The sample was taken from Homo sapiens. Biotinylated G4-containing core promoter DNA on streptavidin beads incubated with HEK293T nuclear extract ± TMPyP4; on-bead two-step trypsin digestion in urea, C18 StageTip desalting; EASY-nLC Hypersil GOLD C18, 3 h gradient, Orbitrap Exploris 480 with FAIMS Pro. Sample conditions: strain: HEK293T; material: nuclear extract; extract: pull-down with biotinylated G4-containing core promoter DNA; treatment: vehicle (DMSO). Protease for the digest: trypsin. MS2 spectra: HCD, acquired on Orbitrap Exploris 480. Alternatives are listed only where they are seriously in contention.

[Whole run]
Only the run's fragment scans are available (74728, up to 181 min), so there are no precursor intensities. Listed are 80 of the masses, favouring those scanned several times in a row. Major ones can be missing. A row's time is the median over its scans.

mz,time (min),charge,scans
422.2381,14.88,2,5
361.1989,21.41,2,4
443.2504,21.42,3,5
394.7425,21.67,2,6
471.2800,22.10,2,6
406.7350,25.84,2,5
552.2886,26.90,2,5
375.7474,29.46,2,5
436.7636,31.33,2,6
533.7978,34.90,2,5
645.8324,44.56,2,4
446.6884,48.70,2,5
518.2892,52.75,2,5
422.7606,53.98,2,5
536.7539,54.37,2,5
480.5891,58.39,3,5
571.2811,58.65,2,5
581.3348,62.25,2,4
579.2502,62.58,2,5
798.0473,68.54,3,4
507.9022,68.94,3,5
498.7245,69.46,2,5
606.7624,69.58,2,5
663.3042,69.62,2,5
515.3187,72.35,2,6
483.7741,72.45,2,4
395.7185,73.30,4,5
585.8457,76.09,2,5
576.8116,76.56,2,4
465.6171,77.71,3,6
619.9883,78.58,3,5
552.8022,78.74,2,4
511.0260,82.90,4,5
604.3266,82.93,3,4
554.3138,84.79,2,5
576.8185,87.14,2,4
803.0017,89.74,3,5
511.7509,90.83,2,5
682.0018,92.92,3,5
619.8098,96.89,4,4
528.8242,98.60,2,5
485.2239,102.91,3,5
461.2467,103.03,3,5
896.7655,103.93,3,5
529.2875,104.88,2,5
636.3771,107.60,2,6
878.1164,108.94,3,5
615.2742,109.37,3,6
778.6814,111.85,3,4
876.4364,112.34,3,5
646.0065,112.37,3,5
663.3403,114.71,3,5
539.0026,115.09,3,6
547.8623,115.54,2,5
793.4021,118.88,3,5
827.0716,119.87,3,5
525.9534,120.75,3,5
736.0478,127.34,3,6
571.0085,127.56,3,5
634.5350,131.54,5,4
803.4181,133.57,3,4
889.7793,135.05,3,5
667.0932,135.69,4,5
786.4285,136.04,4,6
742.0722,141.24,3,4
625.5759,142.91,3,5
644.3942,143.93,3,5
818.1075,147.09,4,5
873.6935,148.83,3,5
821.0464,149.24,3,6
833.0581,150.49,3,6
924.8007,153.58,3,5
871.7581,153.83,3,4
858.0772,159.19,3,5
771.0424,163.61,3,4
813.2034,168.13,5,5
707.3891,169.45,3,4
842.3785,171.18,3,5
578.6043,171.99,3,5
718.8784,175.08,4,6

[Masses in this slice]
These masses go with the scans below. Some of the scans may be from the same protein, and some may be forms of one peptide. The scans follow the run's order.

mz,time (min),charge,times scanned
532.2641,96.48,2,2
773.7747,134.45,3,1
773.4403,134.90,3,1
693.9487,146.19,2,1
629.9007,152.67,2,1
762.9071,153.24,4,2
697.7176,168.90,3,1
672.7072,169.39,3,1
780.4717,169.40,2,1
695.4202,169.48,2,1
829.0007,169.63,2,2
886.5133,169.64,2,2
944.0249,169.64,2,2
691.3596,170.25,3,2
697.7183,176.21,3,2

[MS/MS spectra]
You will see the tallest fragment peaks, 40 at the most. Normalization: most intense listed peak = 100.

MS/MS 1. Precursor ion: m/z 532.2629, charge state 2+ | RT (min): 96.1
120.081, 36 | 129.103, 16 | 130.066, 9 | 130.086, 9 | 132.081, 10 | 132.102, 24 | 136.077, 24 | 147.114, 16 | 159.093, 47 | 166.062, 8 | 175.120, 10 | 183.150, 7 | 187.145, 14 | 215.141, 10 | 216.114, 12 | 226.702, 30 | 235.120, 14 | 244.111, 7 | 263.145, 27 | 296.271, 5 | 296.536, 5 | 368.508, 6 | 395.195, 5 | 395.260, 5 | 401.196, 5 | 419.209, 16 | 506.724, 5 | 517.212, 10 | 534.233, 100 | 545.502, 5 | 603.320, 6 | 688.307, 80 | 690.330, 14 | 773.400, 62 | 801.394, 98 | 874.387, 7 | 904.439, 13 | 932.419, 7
Marked peaks:
* 132.102 = y1+ +L
* 263.145 = y2+ +M
* 419.209 = b3+ +RFD
* 534.233 = b4+ +D
* 688.307 = b6+ +PG
* 801.394 = b7+ +L
* 401.196 = b7++
* 932.419 = b8+ +M
* 517.212 = b4-NH3+
* 773.400 = a7+
* 904.439 = a8+
* 120.081 = imm(F)
Proposed peptide: RFDDPGLML
Estimated confidence: fairly high
Other candidates: none close
Source protein: X-ray repair cross-complementing protein 6 (XRCC6, P12956)

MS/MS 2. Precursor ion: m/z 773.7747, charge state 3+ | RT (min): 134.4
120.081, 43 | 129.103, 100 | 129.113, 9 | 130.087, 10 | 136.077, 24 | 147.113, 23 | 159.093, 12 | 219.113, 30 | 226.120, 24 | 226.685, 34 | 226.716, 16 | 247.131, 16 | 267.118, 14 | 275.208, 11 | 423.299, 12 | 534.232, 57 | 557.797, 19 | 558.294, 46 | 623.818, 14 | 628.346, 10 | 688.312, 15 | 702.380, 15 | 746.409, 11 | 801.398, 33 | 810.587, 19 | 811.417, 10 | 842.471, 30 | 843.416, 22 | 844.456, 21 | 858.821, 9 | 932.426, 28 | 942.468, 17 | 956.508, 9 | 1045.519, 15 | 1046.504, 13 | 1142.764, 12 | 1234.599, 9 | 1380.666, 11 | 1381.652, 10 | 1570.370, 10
Marked peaks:
* 147.113 = y1+ +K
* 275.208 = y2+ +K
* 810.587 = y7+
* 1142.764 = y10+ +GFK
* 534.232 = b4+
* 688.312 = b6+ +PG
* 801.398 = b7+ +L
* 932.426 = b8+ +M
* 1045.519 = b9+ +L
* 1380.666 = b12+ +MGF
* 129.103 = y1-H2O+
* 130.087 = y1-NH3+
* 129.113 = a1+
* 423.299 = int. PLVL
* 120.081 = imm(F)
Proposed peptide: RFDDPGLMLMGFKPLVLLKK with an M+1 precursor
Estimated confidence: high
Other candidates: none close
Source protein: X-ray repair cross-complementing protein 6 (XRCC6, P12956)

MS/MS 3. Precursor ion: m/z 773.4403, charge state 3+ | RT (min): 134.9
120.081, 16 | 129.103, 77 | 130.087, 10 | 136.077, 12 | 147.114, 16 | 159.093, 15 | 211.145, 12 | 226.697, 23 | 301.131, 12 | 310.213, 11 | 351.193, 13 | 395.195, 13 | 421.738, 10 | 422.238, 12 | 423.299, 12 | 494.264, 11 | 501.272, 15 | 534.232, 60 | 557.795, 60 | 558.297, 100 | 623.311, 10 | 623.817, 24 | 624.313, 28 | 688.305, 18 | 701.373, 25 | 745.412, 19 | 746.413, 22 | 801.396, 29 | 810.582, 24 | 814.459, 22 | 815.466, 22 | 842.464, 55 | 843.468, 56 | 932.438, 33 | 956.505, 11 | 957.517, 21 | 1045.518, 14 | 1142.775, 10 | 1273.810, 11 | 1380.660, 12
Relative to scan 1, this peptide measures about 1254.79 Da heavier. Recurring here: scan 1's b4+, b6+, b7+ and b8+.
Marked peaks:
* 147.114 = y1+ +K
* 810.582 = y7+
* 1142.775 = y10+ +GFK
* 1273.810 = y11+ +M
* 534.232 = b4+
* 688.305 = b6+ +PG
* 801.396 = b7+ +L
* 932.438 = b8+ +M
* 1045.518 = b9+ +L
* 1380.660 = b12+ +MGF
* 129.103 = y1-H2O+
* 130.087 = y1-NH3+
* 957.517 = b17-NH3++
* 310.213 = int. PLV
* 423.299 = int. PLVL
* 120.081 = imm(F)
Proposed peptide: RFDDPGLMLMGFKPLVLLKK
Estimated confidence: fairly high
Other candidates: none close
Source protein: X-ray repair cross-complementing protein 6 (XRCC6, P12956)

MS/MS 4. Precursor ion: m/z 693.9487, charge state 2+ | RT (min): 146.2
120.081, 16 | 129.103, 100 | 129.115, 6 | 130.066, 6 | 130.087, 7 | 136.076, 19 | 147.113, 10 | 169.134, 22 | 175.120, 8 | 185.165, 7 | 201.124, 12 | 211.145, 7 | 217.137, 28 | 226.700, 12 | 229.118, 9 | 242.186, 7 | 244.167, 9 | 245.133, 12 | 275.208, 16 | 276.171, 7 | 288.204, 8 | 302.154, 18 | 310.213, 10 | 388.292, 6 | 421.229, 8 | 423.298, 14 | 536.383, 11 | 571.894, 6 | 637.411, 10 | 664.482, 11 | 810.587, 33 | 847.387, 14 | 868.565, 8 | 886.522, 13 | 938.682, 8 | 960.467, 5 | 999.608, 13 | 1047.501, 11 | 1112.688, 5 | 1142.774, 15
Against scan 3, the neutral mass is about 931.42 Da lighter. Recurring here: that scan's y1+, y7+ and y10+.
Marked peaks:
* 147.113 = y1+ +K
* 275.208 = y2+ +K
* 388.292 = y3+ +L
* 810.587 = y7+
* 938.682 = y8+ +K
* 1142.774 = y10+ +GF
* 571.894 = y10++
* 637.411 = y11++ +M
* 245.133 = b2+ +LM
* 302.154 = b3+ +G
* 886.522 = b8+
* 999.608 = b9+ +L
* 1112.688 = b10+ +L
* 129.103 = y1-H2O+
* 130.087 = y1-NH3+
* 217.137 = a2+
* 310.213 = int. PLV
* 423.298 = int. PLVL
* 536.383 = int. PLVLL
* 664.482 = int. PLVLLK
* 120.081 = imm(F)
Proposed peptide: LMGFKPLVLLKK
Estimated confidence: high
Other candidates: none close
Source protein: X-ray repair cross-complementing protein 6 (XRCC6, P12956)

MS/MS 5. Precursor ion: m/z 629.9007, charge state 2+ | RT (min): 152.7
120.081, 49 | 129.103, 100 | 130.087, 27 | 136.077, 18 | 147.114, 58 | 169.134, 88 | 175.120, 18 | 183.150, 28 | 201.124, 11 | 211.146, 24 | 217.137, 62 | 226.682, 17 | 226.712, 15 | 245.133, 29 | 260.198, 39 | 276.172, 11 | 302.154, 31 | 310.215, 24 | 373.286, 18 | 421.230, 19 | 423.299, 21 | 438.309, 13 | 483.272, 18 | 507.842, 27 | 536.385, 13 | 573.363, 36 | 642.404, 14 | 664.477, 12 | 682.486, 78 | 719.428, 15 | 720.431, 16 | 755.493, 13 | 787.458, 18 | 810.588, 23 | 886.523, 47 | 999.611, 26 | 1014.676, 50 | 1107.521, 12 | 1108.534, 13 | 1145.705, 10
Relative to scan 4, the neutral mass is about 128.10 Da lighter. Shared peaks include scan 4's b2+, b3+, b8+, b9+ and y1+. Shifted by that mass, divided by the ion's charge: that scan's y3+ to 260.198 (y2+ here), y7+ to 682.486 (y6+ here), y8+ to 810.588 (y7+ here), y10+ to 1014.676 (y9+ here), y10++ to 507.842 (y9++ here).
Marked peaks:
* 147.114 = y1+ +K
* 260.198 = y2+ +L
* 373.286 = y3+ +L
* 682.486 = y6+ +PLV
* 810.588 = y7+ +K
* 1014.676 = y9+ +GF
* 507.842 = y9++
* 573.363 = y10++ +M
* 245.133 = b2+ +LM
* 302.154 = b3+ +G
* 787.458 = b7+
* 886.523 = b8+ +V
* 999.611 = b9+ +L
* 129.103 = y1-H2O+
* 130.087 = y1-NH3+
* 217.137 = a2+
* 183.150 = int. PL-CO
* 211.146 = int. PL
* 276.172 = int. FK
* 310.215 = int. PLV
* 423.299 = int. PLVL
* 438.309 = int. KPLV
* 536.385 = int. PLVLL
* 120.081 = imm(F)
Proposed peptide: LMGFKPLVLLK
Estimated confidence: high
Other candidates: none close
Source protein: X-ray repair cross-complementing protein 6 (XRCC6, P12956)

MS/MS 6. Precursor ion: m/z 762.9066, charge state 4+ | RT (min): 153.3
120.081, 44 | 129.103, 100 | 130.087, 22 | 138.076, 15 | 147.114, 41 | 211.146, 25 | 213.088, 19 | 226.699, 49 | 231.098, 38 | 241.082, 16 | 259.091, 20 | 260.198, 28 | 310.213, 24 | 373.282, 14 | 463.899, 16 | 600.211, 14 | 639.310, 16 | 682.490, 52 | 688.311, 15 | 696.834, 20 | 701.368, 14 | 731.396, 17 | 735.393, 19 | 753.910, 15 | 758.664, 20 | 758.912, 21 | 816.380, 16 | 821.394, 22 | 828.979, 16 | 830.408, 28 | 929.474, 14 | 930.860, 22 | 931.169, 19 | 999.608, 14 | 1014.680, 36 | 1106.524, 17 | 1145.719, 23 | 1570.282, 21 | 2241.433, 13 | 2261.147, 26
Relative to scan 5, the neutral mass is about 1789.81 Da heavier. Recurring here: that scan's y1+, y2+, y3+, y6+ and y9+.
Marked peaks:
* 147.114 = y1+ +K
* 260.198 = y2+ +L
* 373.282 = y3+ +L
* 682.490 = y6+ +PLV
* 1014.680 = y9+ +GFK
* 1145.719 = y10+ +M
* 930.860 = y24+++
* 259.091 = b2+ +EE
* 639.310 = b10++
* 696.834 = b11++ +D
* 830.408 = b14++ +PGL
* 129.103 = y1-H2O+
* 130.087 = y1-NH3+
* 241.082 = b2-H2O+
* 600.211 = b5-H2O+
* 688.311 = b11-NH3++
* 821.394 = b14-H2O++
* 231.098 = a2+
* 758.664 = prec-NH3++++
* 211.146 = int. PL
* 213.088 = int. DP
* 310.213 = int. PLV
* 120.081 = imm(F)
* 758.912 = prec-NH3++++ M+1
Proposed peptide: EETEELKRFDDPGLMLMGFKPLVLLK
Estimated confidence: fairly high
Other candidates: none close
Source protein: X-ray repair cross-complementing protein 6 (XRCC6, P12956)

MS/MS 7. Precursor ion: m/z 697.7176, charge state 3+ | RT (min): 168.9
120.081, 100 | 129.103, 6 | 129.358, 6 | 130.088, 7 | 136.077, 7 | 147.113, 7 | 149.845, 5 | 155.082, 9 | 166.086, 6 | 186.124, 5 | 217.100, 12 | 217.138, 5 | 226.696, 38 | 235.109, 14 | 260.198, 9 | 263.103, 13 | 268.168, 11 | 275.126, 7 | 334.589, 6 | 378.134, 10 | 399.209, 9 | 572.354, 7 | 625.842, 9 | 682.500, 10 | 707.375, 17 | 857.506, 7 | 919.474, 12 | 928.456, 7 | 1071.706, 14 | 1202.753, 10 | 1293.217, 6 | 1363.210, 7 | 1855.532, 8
Marked peaks:
* 147.113 = y1+ +K
* 260.198 = y2+ +L
* 682.500 = y6+
* 1071.706 = y9+ +GFK(cam)
* 1202.753 = y10+ +M
* 857.506 = y15++
* 263.103 = b2+ +FD
* 378.134 = b3+ +D
* 129.103 = y1-H2O+
* 130.088 = y1-NH3+
* 235.109 = a2+
* 155.082 = int. PG
* 268.168 = int. PGL
* 399.209 = int. PGLM
* 120.081 = imm(F)
Proposed peptide: FDDPGLMLMGFK(cam)PLVLLK
Estimated confidence: very low
Other candidates: none close
Source protein: X-ray repair cross-complementing protein 6 (XRCC6, P12956), if the peptide is right

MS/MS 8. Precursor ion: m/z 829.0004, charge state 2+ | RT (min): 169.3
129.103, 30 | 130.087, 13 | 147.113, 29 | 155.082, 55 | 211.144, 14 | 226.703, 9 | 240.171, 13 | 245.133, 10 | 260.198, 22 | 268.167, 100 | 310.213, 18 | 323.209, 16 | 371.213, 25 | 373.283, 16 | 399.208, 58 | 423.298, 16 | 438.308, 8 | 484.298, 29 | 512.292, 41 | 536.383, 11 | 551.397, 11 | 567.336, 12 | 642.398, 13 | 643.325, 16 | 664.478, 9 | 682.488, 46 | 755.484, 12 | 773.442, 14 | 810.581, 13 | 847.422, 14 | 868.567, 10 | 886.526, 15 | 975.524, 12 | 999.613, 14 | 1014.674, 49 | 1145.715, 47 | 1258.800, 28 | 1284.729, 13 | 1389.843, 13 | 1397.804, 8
Compared with scan 5, the neutral mass is about 398.20 Da heavier. The peaks in common include scan 5's y1+, y2+, y3+, y6+, y7+ and y9+. Moved by the same mass: scan 5's b8+ to 1284.729 (b12+ here), b9+ to 1397.804 (b13+ here).
Marked peaks:
* 147.113 = y1+ +K
* 260.198 = y2+ +L
* 373.283 = y3+ +L
* 682.488 = y6+ +PLV
* 810.581 = y7+ +K
* 1014.674 = y9+ +GF
* 1145.715 = y10+ +M
* 1258.800 = y11+ +L
* 1389.843 = y12+ +M
* 155.082 = b2+ +PG
* 268.167 = b3+ +L
* 399.208 = b4+ +M
* 512.292 = b5+ +L
* 847.422 = b8+ +MGF
* 975.524 = b9+ +K
* 1284.729 = b12+ +PLV
* 1397.804 = b13+ +L
* 129.103 = y1-H2O+
* 130.087 = y1-NH3+
* 240.171 = a3+
* 371.213 = a4+
* 484.298 = a5+
* 211.144 = int. PL
* 245.133 = int. LM
* 310.213 = int. PLV
* 423.298 = int. PLVL
* 438.308 = int. KPLV
* 536.383 = int. PLVLL
Proposed peptide: PGLMLMGFKPLVLLK
Estimated confidence: high
Other candidates: none close
Source protein: X-ray repair cross-complementing protein 6 (XRCC6, P12956)

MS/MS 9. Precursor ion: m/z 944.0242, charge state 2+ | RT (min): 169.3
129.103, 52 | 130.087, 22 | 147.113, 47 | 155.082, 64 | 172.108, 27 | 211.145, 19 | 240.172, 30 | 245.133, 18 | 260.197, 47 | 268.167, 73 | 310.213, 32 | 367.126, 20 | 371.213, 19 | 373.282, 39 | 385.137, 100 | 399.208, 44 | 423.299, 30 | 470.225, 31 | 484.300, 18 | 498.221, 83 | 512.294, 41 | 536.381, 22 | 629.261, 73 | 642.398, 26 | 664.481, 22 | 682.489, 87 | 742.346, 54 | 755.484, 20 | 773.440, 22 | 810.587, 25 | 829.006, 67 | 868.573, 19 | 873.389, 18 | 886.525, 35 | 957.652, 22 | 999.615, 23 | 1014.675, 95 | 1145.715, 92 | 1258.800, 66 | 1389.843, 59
Against scan 8, this peptide measures about 230.05 Da heavier. Shared peaks include scan 8's y2+, y3+, y6+, y7+, y9+, y10+, y11+ and y12+. Shifted by that mass: scan 8's b2+ to 385.137 (b4+ here), b3+ to 498.221 (b5+ here), b4+ to 629.261 (b6+ here), b5+ to 742.346 (b7+ here).
Marked peaks:
* 147.113 = y1+ +K
* 260.197 = y2+ +L
* 373.282 = y3+ +L
* 682.489 = y6+ +PLV
* 810.587 = y7+ +K
* 957.652 = y8+ +F
* 1014.675 = y9+ +G
* 1145.715 = y10+ +M
* 1258.800 = y11+ +L
* 1389.843 = y12+ +M
* 829.006 = y15++ +PGL
* 886.525 = y16++ +D
* 385.137 = b4+
* 498.221 = b5+ +L
* 629.261 = b6+ +M
* 742.346 = b7+ +L
* 873.389 = b8+ +M
* 129.103 = y1-H2O+
* 130.087 = y1-NH3+
* 367.126 = b4-H2O+
* 470.225 = a5+
* 155.082 = int. PG
* 211.145 = int. PL
* 245.133 = int. LM
* 268.167 = int. PGL
* 310.213 = int. PLV
* 399.208 = int. PGLM
* 423.299 = int. PLVL
* 512.294 = int. PGLML
* 536.381 = int. PLVLL
Proposed peptide: DDPGLMLMGFKPLVLLK
Estimated confidence: high
Other candidates: none close
Source protein: X-ray repair cross-complementing protein 6 (XRCC6, P12956)

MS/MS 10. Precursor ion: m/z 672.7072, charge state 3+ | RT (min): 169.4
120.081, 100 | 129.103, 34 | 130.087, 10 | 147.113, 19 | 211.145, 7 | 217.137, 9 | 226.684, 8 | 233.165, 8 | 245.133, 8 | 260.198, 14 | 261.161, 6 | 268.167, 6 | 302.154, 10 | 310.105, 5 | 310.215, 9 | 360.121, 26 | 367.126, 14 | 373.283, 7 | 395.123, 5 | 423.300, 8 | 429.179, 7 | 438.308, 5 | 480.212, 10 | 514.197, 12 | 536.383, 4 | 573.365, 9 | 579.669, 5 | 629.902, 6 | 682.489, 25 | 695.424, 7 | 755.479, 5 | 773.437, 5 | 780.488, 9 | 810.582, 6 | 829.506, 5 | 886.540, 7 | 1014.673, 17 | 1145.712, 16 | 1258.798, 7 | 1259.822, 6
Marked peaks:
* 147.113 = y1+ +K
* 260.198 = y2+ +L
* 373.283 = y3+ +L
* 682.489 = y6+ +PLV
* 810.582 = y7+ +K
* 1014.673 = y9+ +GF
* 1145.712 = y10+ +M
* 573.365 = y10++
* 1258.798 = y11+ +L
* 629.902 = y11++
* 695.424 = y12++ +M
* 780.488 = y14++ +GL
* 360.121 = b3+ +FD(-h2o)D
* 514.197 = b5+ +PG
* 129.103 = y1-H2O+
* 130.087 = y1-NH3+
* 211.145 = int. PL
* 217.137 = int. LM-CO
* 245.133 = int. LM
* 268.167 = int. PGL
* 302.154 = int. GLM
* 310.105 = int. D(-h2o)DP
* 310.215 = int. PLV
* 367.126 = int. D(-h2o)DPG
* 423.300 = int. PLVL
* 438.308 = int. KPLV
* 536.383 = int. PLVLL
* 120.081 = imm(F)
Proposed peptide: FD(-h2o)DPGLMLMGFKPLVLLK
Estimated confidence: low
Other candidates: FDD(-h2o)PGLMLMGFKPLVLLK (low)
Source protein: X-ray repair cross-complementing protein 6 (XRCC6, P12956)

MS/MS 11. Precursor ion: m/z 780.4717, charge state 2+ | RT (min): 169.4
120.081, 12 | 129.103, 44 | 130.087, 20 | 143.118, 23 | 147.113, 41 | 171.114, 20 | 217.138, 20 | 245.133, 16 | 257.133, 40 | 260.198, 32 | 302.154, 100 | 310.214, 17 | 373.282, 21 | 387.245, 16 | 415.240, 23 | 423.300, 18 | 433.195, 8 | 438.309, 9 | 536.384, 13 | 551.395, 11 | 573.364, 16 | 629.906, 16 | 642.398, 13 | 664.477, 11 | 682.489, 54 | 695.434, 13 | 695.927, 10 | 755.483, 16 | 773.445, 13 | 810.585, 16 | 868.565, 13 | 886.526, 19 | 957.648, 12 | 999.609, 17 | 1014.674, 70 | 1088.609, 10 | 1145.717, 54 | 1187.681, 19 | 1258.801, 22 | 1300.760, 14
Against scan 8, this peptide measures about 97.06 Da lighter. Recurring here: that scan's y1+, y2+, y3+, y6+, y7+, y9+, y10+ and y11+. Moved by the same mass: that scan's b3+ to 171.114 (b2+ here), b4+ to 302.154 (b3+ here), b5+ to 415.240 (b4+ here), b12+ to 1187.681 (b11+ here), b13+ to 1300.760 (b12+ here).
Marked peaks:
* 147.113 = y1+ +K
* 260.198 = y2+ +L
* 373.282 = y3+ +L
* 682.489 = y6+ +PLV
* 810.585 = y7+ +K
* 957.648 = y8+ +F
* 1014.674 = y9+ +G
* 1145.717 = y10+ +M
* 573.364 = y10++
* 1258.801 = y11+ +L
* 629.906 = y11++
* 171.114 = b2+ +GL
* 302.154 = b3+ +M
* 415.240 = b4+ +L
* 1088.609 = b10+
* 1187.681 = b11+ +V
* 1300.760 = b12+ +L
* 129.103 = y1-H2O+
* 130.087 = y1-NH3+
* 143.118 = a2+
* 387.245 = a4+
* 217.138 = int. LM-CO
* 245.133 = int. LM
* 310.214 = int. PLV
* 423.300 = int. PLVL
* 433.195 = int. MLMG
* 438.309 = int. KPLV
* 536.384 = int. PLVLL
* 120.081 = imm(F)
Proposed peptide: GLMLMGFKPLVLLK
Estimated confidence: high
Other candidates: none close
Source protein: X-ray repair cross-complementing protein 6 (XRCC6, P12956)

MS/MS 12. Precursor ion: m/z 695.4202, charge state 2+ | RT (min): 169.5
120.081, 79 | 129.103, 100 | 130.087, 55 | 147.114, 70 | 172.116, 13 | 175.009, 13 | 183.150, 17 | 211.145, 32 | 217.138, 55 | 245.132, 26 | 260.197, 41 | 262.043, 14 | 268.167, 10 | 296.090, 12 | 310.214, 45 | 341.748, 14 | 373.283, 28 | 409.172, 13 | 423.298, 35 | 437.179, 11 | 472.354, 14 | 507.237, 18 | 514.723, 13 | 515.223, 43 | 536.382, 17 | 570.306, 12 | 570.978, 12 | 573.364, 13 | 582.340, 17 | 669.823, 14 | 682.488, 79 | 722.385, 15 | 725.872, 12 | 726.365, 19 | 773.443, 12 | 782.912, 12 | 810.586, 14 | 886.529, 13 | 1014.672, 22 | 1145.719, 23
Compared with scan 5, this peptide measures about 131.04 Da heavier. Shared peaks include that scan's y1+, y2+, y3+, y6+, y7+, y9+ and y10++.
Marked peaks:
* 147.114 = y1+ +K
* 260.197 = y2+ +L
* 373.283 = y3+ +L
* 472.354 = y4+ +V
* 682.488 = y6+ +PL
* 341.748 = y6++
* 810.586 = y7+ +K
* 1014.672 = y9+ +GF
* 1145.719 = y10+ +M
* 573.364 = y10++
* 245.132 = b2+ +ML
* 129.103 = y1-H2O+
* 130.087 = y1-NH3+
* 217.138 = a2+
* 183.150 = int. PL-CO
* 211.145 = int. PL
* 310.214 = int. PLV
* 423.298 = int. PLVL
* 536.382 = int. PLVLL
* 120.081 = imm(F)
Proposed peptide: MLMGFKPLVLLK
Estimated confidence: high
Other candidates: none close
Source protein: X-ray repair cross-complementing protein 6 (XRCC6, P12956)

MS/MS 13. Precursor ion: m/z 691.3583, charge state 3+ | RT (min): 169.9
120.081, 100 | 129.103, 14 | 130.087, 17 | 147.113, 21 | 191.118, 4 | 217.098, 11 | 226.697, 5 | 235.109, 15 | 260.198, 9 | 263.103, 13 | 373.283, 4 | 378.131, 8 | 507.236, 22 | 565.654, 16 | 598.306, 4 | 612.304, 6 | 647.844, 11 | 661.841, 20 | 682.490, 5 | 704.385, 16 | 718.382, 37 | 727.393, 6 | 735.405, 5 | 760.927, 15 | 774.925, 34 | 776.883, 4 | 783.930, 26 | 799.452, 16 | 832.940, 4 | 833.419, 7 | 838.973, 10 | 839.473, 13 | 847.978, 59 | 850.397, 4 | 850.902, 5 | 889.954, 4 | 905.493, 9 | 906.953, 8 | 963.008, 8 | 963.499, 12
Marked peaks: no ion series assigned
Proposed peptide: unidentified

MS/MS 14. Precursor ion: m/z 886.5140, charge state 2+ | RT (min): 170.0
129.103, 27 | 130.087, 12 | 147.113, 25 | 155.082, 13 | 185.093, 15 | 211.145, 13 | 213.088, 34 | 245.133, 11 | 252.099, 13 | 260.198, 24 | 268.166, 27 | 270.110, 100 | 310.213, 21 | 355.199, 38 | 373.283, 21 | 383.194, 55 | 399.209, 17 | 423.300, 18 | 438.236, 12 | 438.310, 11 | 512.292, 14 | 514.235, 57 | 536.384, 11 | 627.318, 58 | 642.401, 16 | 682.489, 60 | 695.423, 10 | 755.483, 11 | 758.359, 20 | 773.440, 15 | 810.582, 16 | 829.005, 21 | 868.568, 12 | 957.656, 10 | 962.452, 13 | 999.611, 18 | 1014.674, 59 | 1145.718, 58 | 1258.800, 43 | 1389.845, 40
Relative to scan 9, the neutral mass is about 115.02 Da lighter. Recurring here: that scan's y6+, y7+, y8+, y9+, y10+, y11+, y12+ and y15++. Shifted by that mass: that scan's b4+ to 270.110 (b3+ here), b5+ to 383.194 (b4+ here), b6+ to 514.235 (b5+ here), b7+ to 627.318 (b6+ here), b8+ to 758.359 (b7+ here).
Marked peaks:
* 147.113 = y1+ +K
* 260.198 = y2+ +L
* 373.283 = y3+ +L
* 682.489 = y6+ +PLV
* 810.582 = y7+ +K
* 957.656 = y8+ +F
* 1014.674 = y9+ +G
* 1145.718 = y10+ +M
* 1258.800 = y11+ +L
* 1389.845 = y12+ +M
* 695.423 = y12++
* 829.005 = y15++ +PGL
* 213.088 = b2+ +DP
* 270.110 = b3+ +G
* 383.194 = b4+ +L
* 514.235 = b5+ +M
* 627.318 = b6+ +L
* 758.359 = b7+ +M
* 962.452 = b9+ +GF
* 129.103 = y1-H2O+
* 130.087 = y1-NH3+
* 252.099 = b3-H2O+
* 185.093 = a2+
* 355.199 = a4+
* 155.082 = int. PG
* 211.145 = int. PL
* 245.133 = int. LM
* 268.166 = int. PGL
* 310.213 = int. PLV
* 399.209 = int. PGLM
* 423.300 = int. PLVL
* 438.310 = int. KPLV
* 512.292 = int. PGLML
* 536.384 = int. PLVLL
Proposed peptide: DPGLMLMGFKPLVLLK
Estimated confidence: high
Other candidates: none close
Source protein: X-ray repair cross-complementing protein 6 (XRCC6, P12956)

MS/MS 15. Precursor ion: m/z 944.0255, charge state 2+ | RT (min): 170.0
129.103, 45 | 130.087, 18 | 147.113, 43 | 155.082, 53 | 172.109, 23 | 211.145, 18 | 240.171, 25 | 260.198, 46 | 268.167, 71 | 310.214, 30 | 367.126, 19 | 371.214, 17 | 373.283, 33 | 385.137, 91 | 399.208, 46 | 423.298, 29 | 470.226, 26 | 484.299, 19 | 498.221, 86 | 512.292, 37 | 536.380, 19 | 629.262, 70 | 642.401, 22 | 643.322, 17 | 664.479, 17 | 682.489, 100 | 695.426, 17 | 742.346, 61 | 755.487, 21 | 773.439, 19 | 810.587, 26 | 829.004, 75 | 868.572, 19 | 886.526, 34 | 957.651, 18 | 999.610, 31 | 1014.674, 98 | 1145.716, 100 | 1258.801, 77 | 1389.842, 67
Same precursor as scan 9. The peaks in common include that scan's y7+, y8+, y9+, y10+, y11+, y12+, y15++ and y16++.
Marked peaks:
* 147.113 = y1+ +K
* 260.198 = y2+ +L
* 373.283 = y3+ +L
* 682.489 = y6+ +PLV
* 810.587 = y7+ +K
* 957.651 = y8+ +F
* 1014.674 = y9+ +G
* 1145.716 = y10+ +M
* 1258.801 = y11+ +L
* 1389.842 = y12+ +M
* 695.426 = y12++
* 829.004 = y15++ +PGL
* 886.526 = y16++ +D
* 385.137 = b4+
* 498.221 = b5+ +L
* 629.262 = b6+ +M
* 742.346 = b7+ +L
* 129.103 = y1-H2O+
* 130.087 = y1-NH3+
* 367.126 = b4-H2O+
* 470.226 = a5+
* 155.082 = int. PG
* 211.145 = int. PL
* 268.167 = int. PGL
* 310.214 = int. PLV
* 399.208 = int. PGLM
* 423.298 = int. PLVL
* 512.292 = int. PGLML
* 536.380 = int. PLVLL
Proposed peptide: DDPGLMLMGFKPLVLLK
Estimated confidence: high
Other candidates: none close
Source protein: X-ray repair cross-complementing protein 6 (XRCC6, P12956)

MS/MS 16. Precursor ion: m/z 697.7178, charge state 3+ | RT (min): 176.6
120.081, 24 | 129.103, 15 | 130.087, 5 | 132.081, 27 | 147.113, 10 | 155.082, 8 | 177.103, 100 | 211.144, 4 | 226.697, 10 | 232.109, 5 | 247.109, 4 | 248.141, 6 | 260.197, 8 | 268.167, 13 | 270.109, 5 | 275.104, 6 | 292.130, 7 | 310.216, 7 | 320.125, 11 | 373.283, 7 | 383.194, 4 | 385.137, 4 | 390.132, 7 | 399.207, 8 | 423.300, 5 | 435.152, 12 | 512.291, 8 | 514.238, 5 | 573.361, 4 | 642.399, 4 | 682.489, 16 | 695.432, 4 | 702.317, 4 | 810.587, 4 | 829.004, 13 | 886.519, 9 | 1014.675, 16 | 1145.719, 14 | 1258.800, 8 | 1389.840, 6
Against scan 15, this peptide measures about 204.10 Da heavier. Shared peaks include that scan's y6+, y7+, y9+, y10+, y11+, y12+, y15++ and y16++. Moved by the same mass: that scan's b5+ to 702.317 (b6+ here).
Marked peaks:
* 147.113 = y1+ +K
* 260.197 = y2+ +L
* 373.283 = y3+ +L
* 682.489 = y6+ +PLV
* 810.587 = y7+ +K
* 1014.675 = y9+ +GF
* 1145.719 = y10+ +M
* 573.361 = y10++
* 1258.800 = y11+ +L
* 1389.840 = y12+ +M
* 829.004 = y15++ +PGL
* 886.519 = y16++ +D
* 320.125 = b2+ +(cam)-FD
* 435.152 = b3+ +D
* 702.317 = b6+ +PGL
* 129.103 = y1-H2O+
* 130.087 = y1-NH3+
* 177.103 = a1+
* 292.130 = a2+
* 155.082 = int. PG
* 211.144 = int. PL
* 268.167 = int. PGL
* 270.109 = int. DPG
* 310.216 = int. PLV
* 383.194 = int. DPGL
* 385.137 = int. DDPG
* 399.207 = int. PGLM
* 423.300 = int. PLVL
* 512.291 = int. PGLML
* 120.081 = imm(F)
Proposed peptide: (cam)-FDDPGLMLMGFKPLVLLK
Estimated confidence: low
Other candidates: FD(cam)DPGLMLMGFKPLVLLK (very low)
Source protein: X-ray repair cross-complementing protein 6 (XRCC6, P12956), if the peptide is right

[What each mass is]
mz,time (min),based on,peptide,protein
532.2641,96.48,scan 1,RFDDPGLML,XRCC6
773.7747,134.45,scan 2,RFDDPGLMLMGFKPLVLLKK with an M+1 precursor,XRCC6
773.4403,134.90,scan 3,RFDDPGLMLMGFKPLVLLKK,XRCC6
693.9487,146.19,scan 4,LMGFKPLVLLKK,XRCC6
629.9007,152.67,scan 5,LMGFKPLVLLK,XRCC6
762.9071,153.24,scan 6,EETEELKRFDDPGLMLMGFKPLVLLK,XRCC6
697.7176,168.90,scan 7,FDDPGLMLMGFK(cam)PLVLLK (only a guess),"XRCC6, if the peptide is right"
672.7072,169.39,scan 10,FD(-h2o)DPGLMLMGFKPLVLLK (site uncertain),XRCC6
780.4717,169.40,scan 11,GLMLMGFKPLVLLK,XRCC6
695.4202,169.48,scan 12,MLMGFKPLVLLK,XRCC6
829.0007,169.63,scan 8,PGLMLMGFKPLVLLK,XRCC6
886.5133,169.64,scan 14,DPGLMLMGFKPLVLLK,XRCC6
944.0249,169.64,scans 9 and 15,DDPGLMLMGFKPLVLLK,XRCC6
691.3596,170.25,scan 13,unknown,-
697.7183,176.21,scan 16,(cam)-FDDPGLMLMGFKPLVLLK (uncertain),"XRCC6, if the peptide is right"

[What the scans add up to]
- Scans 1, 2, 3, 4, 5, 6, 8, 9, 10, 11, 12, 14 and 15: 11 peptides of X-ray repair cross-complementing protein 6 (XRCC6, P12956). These scans cover residues 332-358 of its 609 residues. Scans 7 and 16 may belong here too.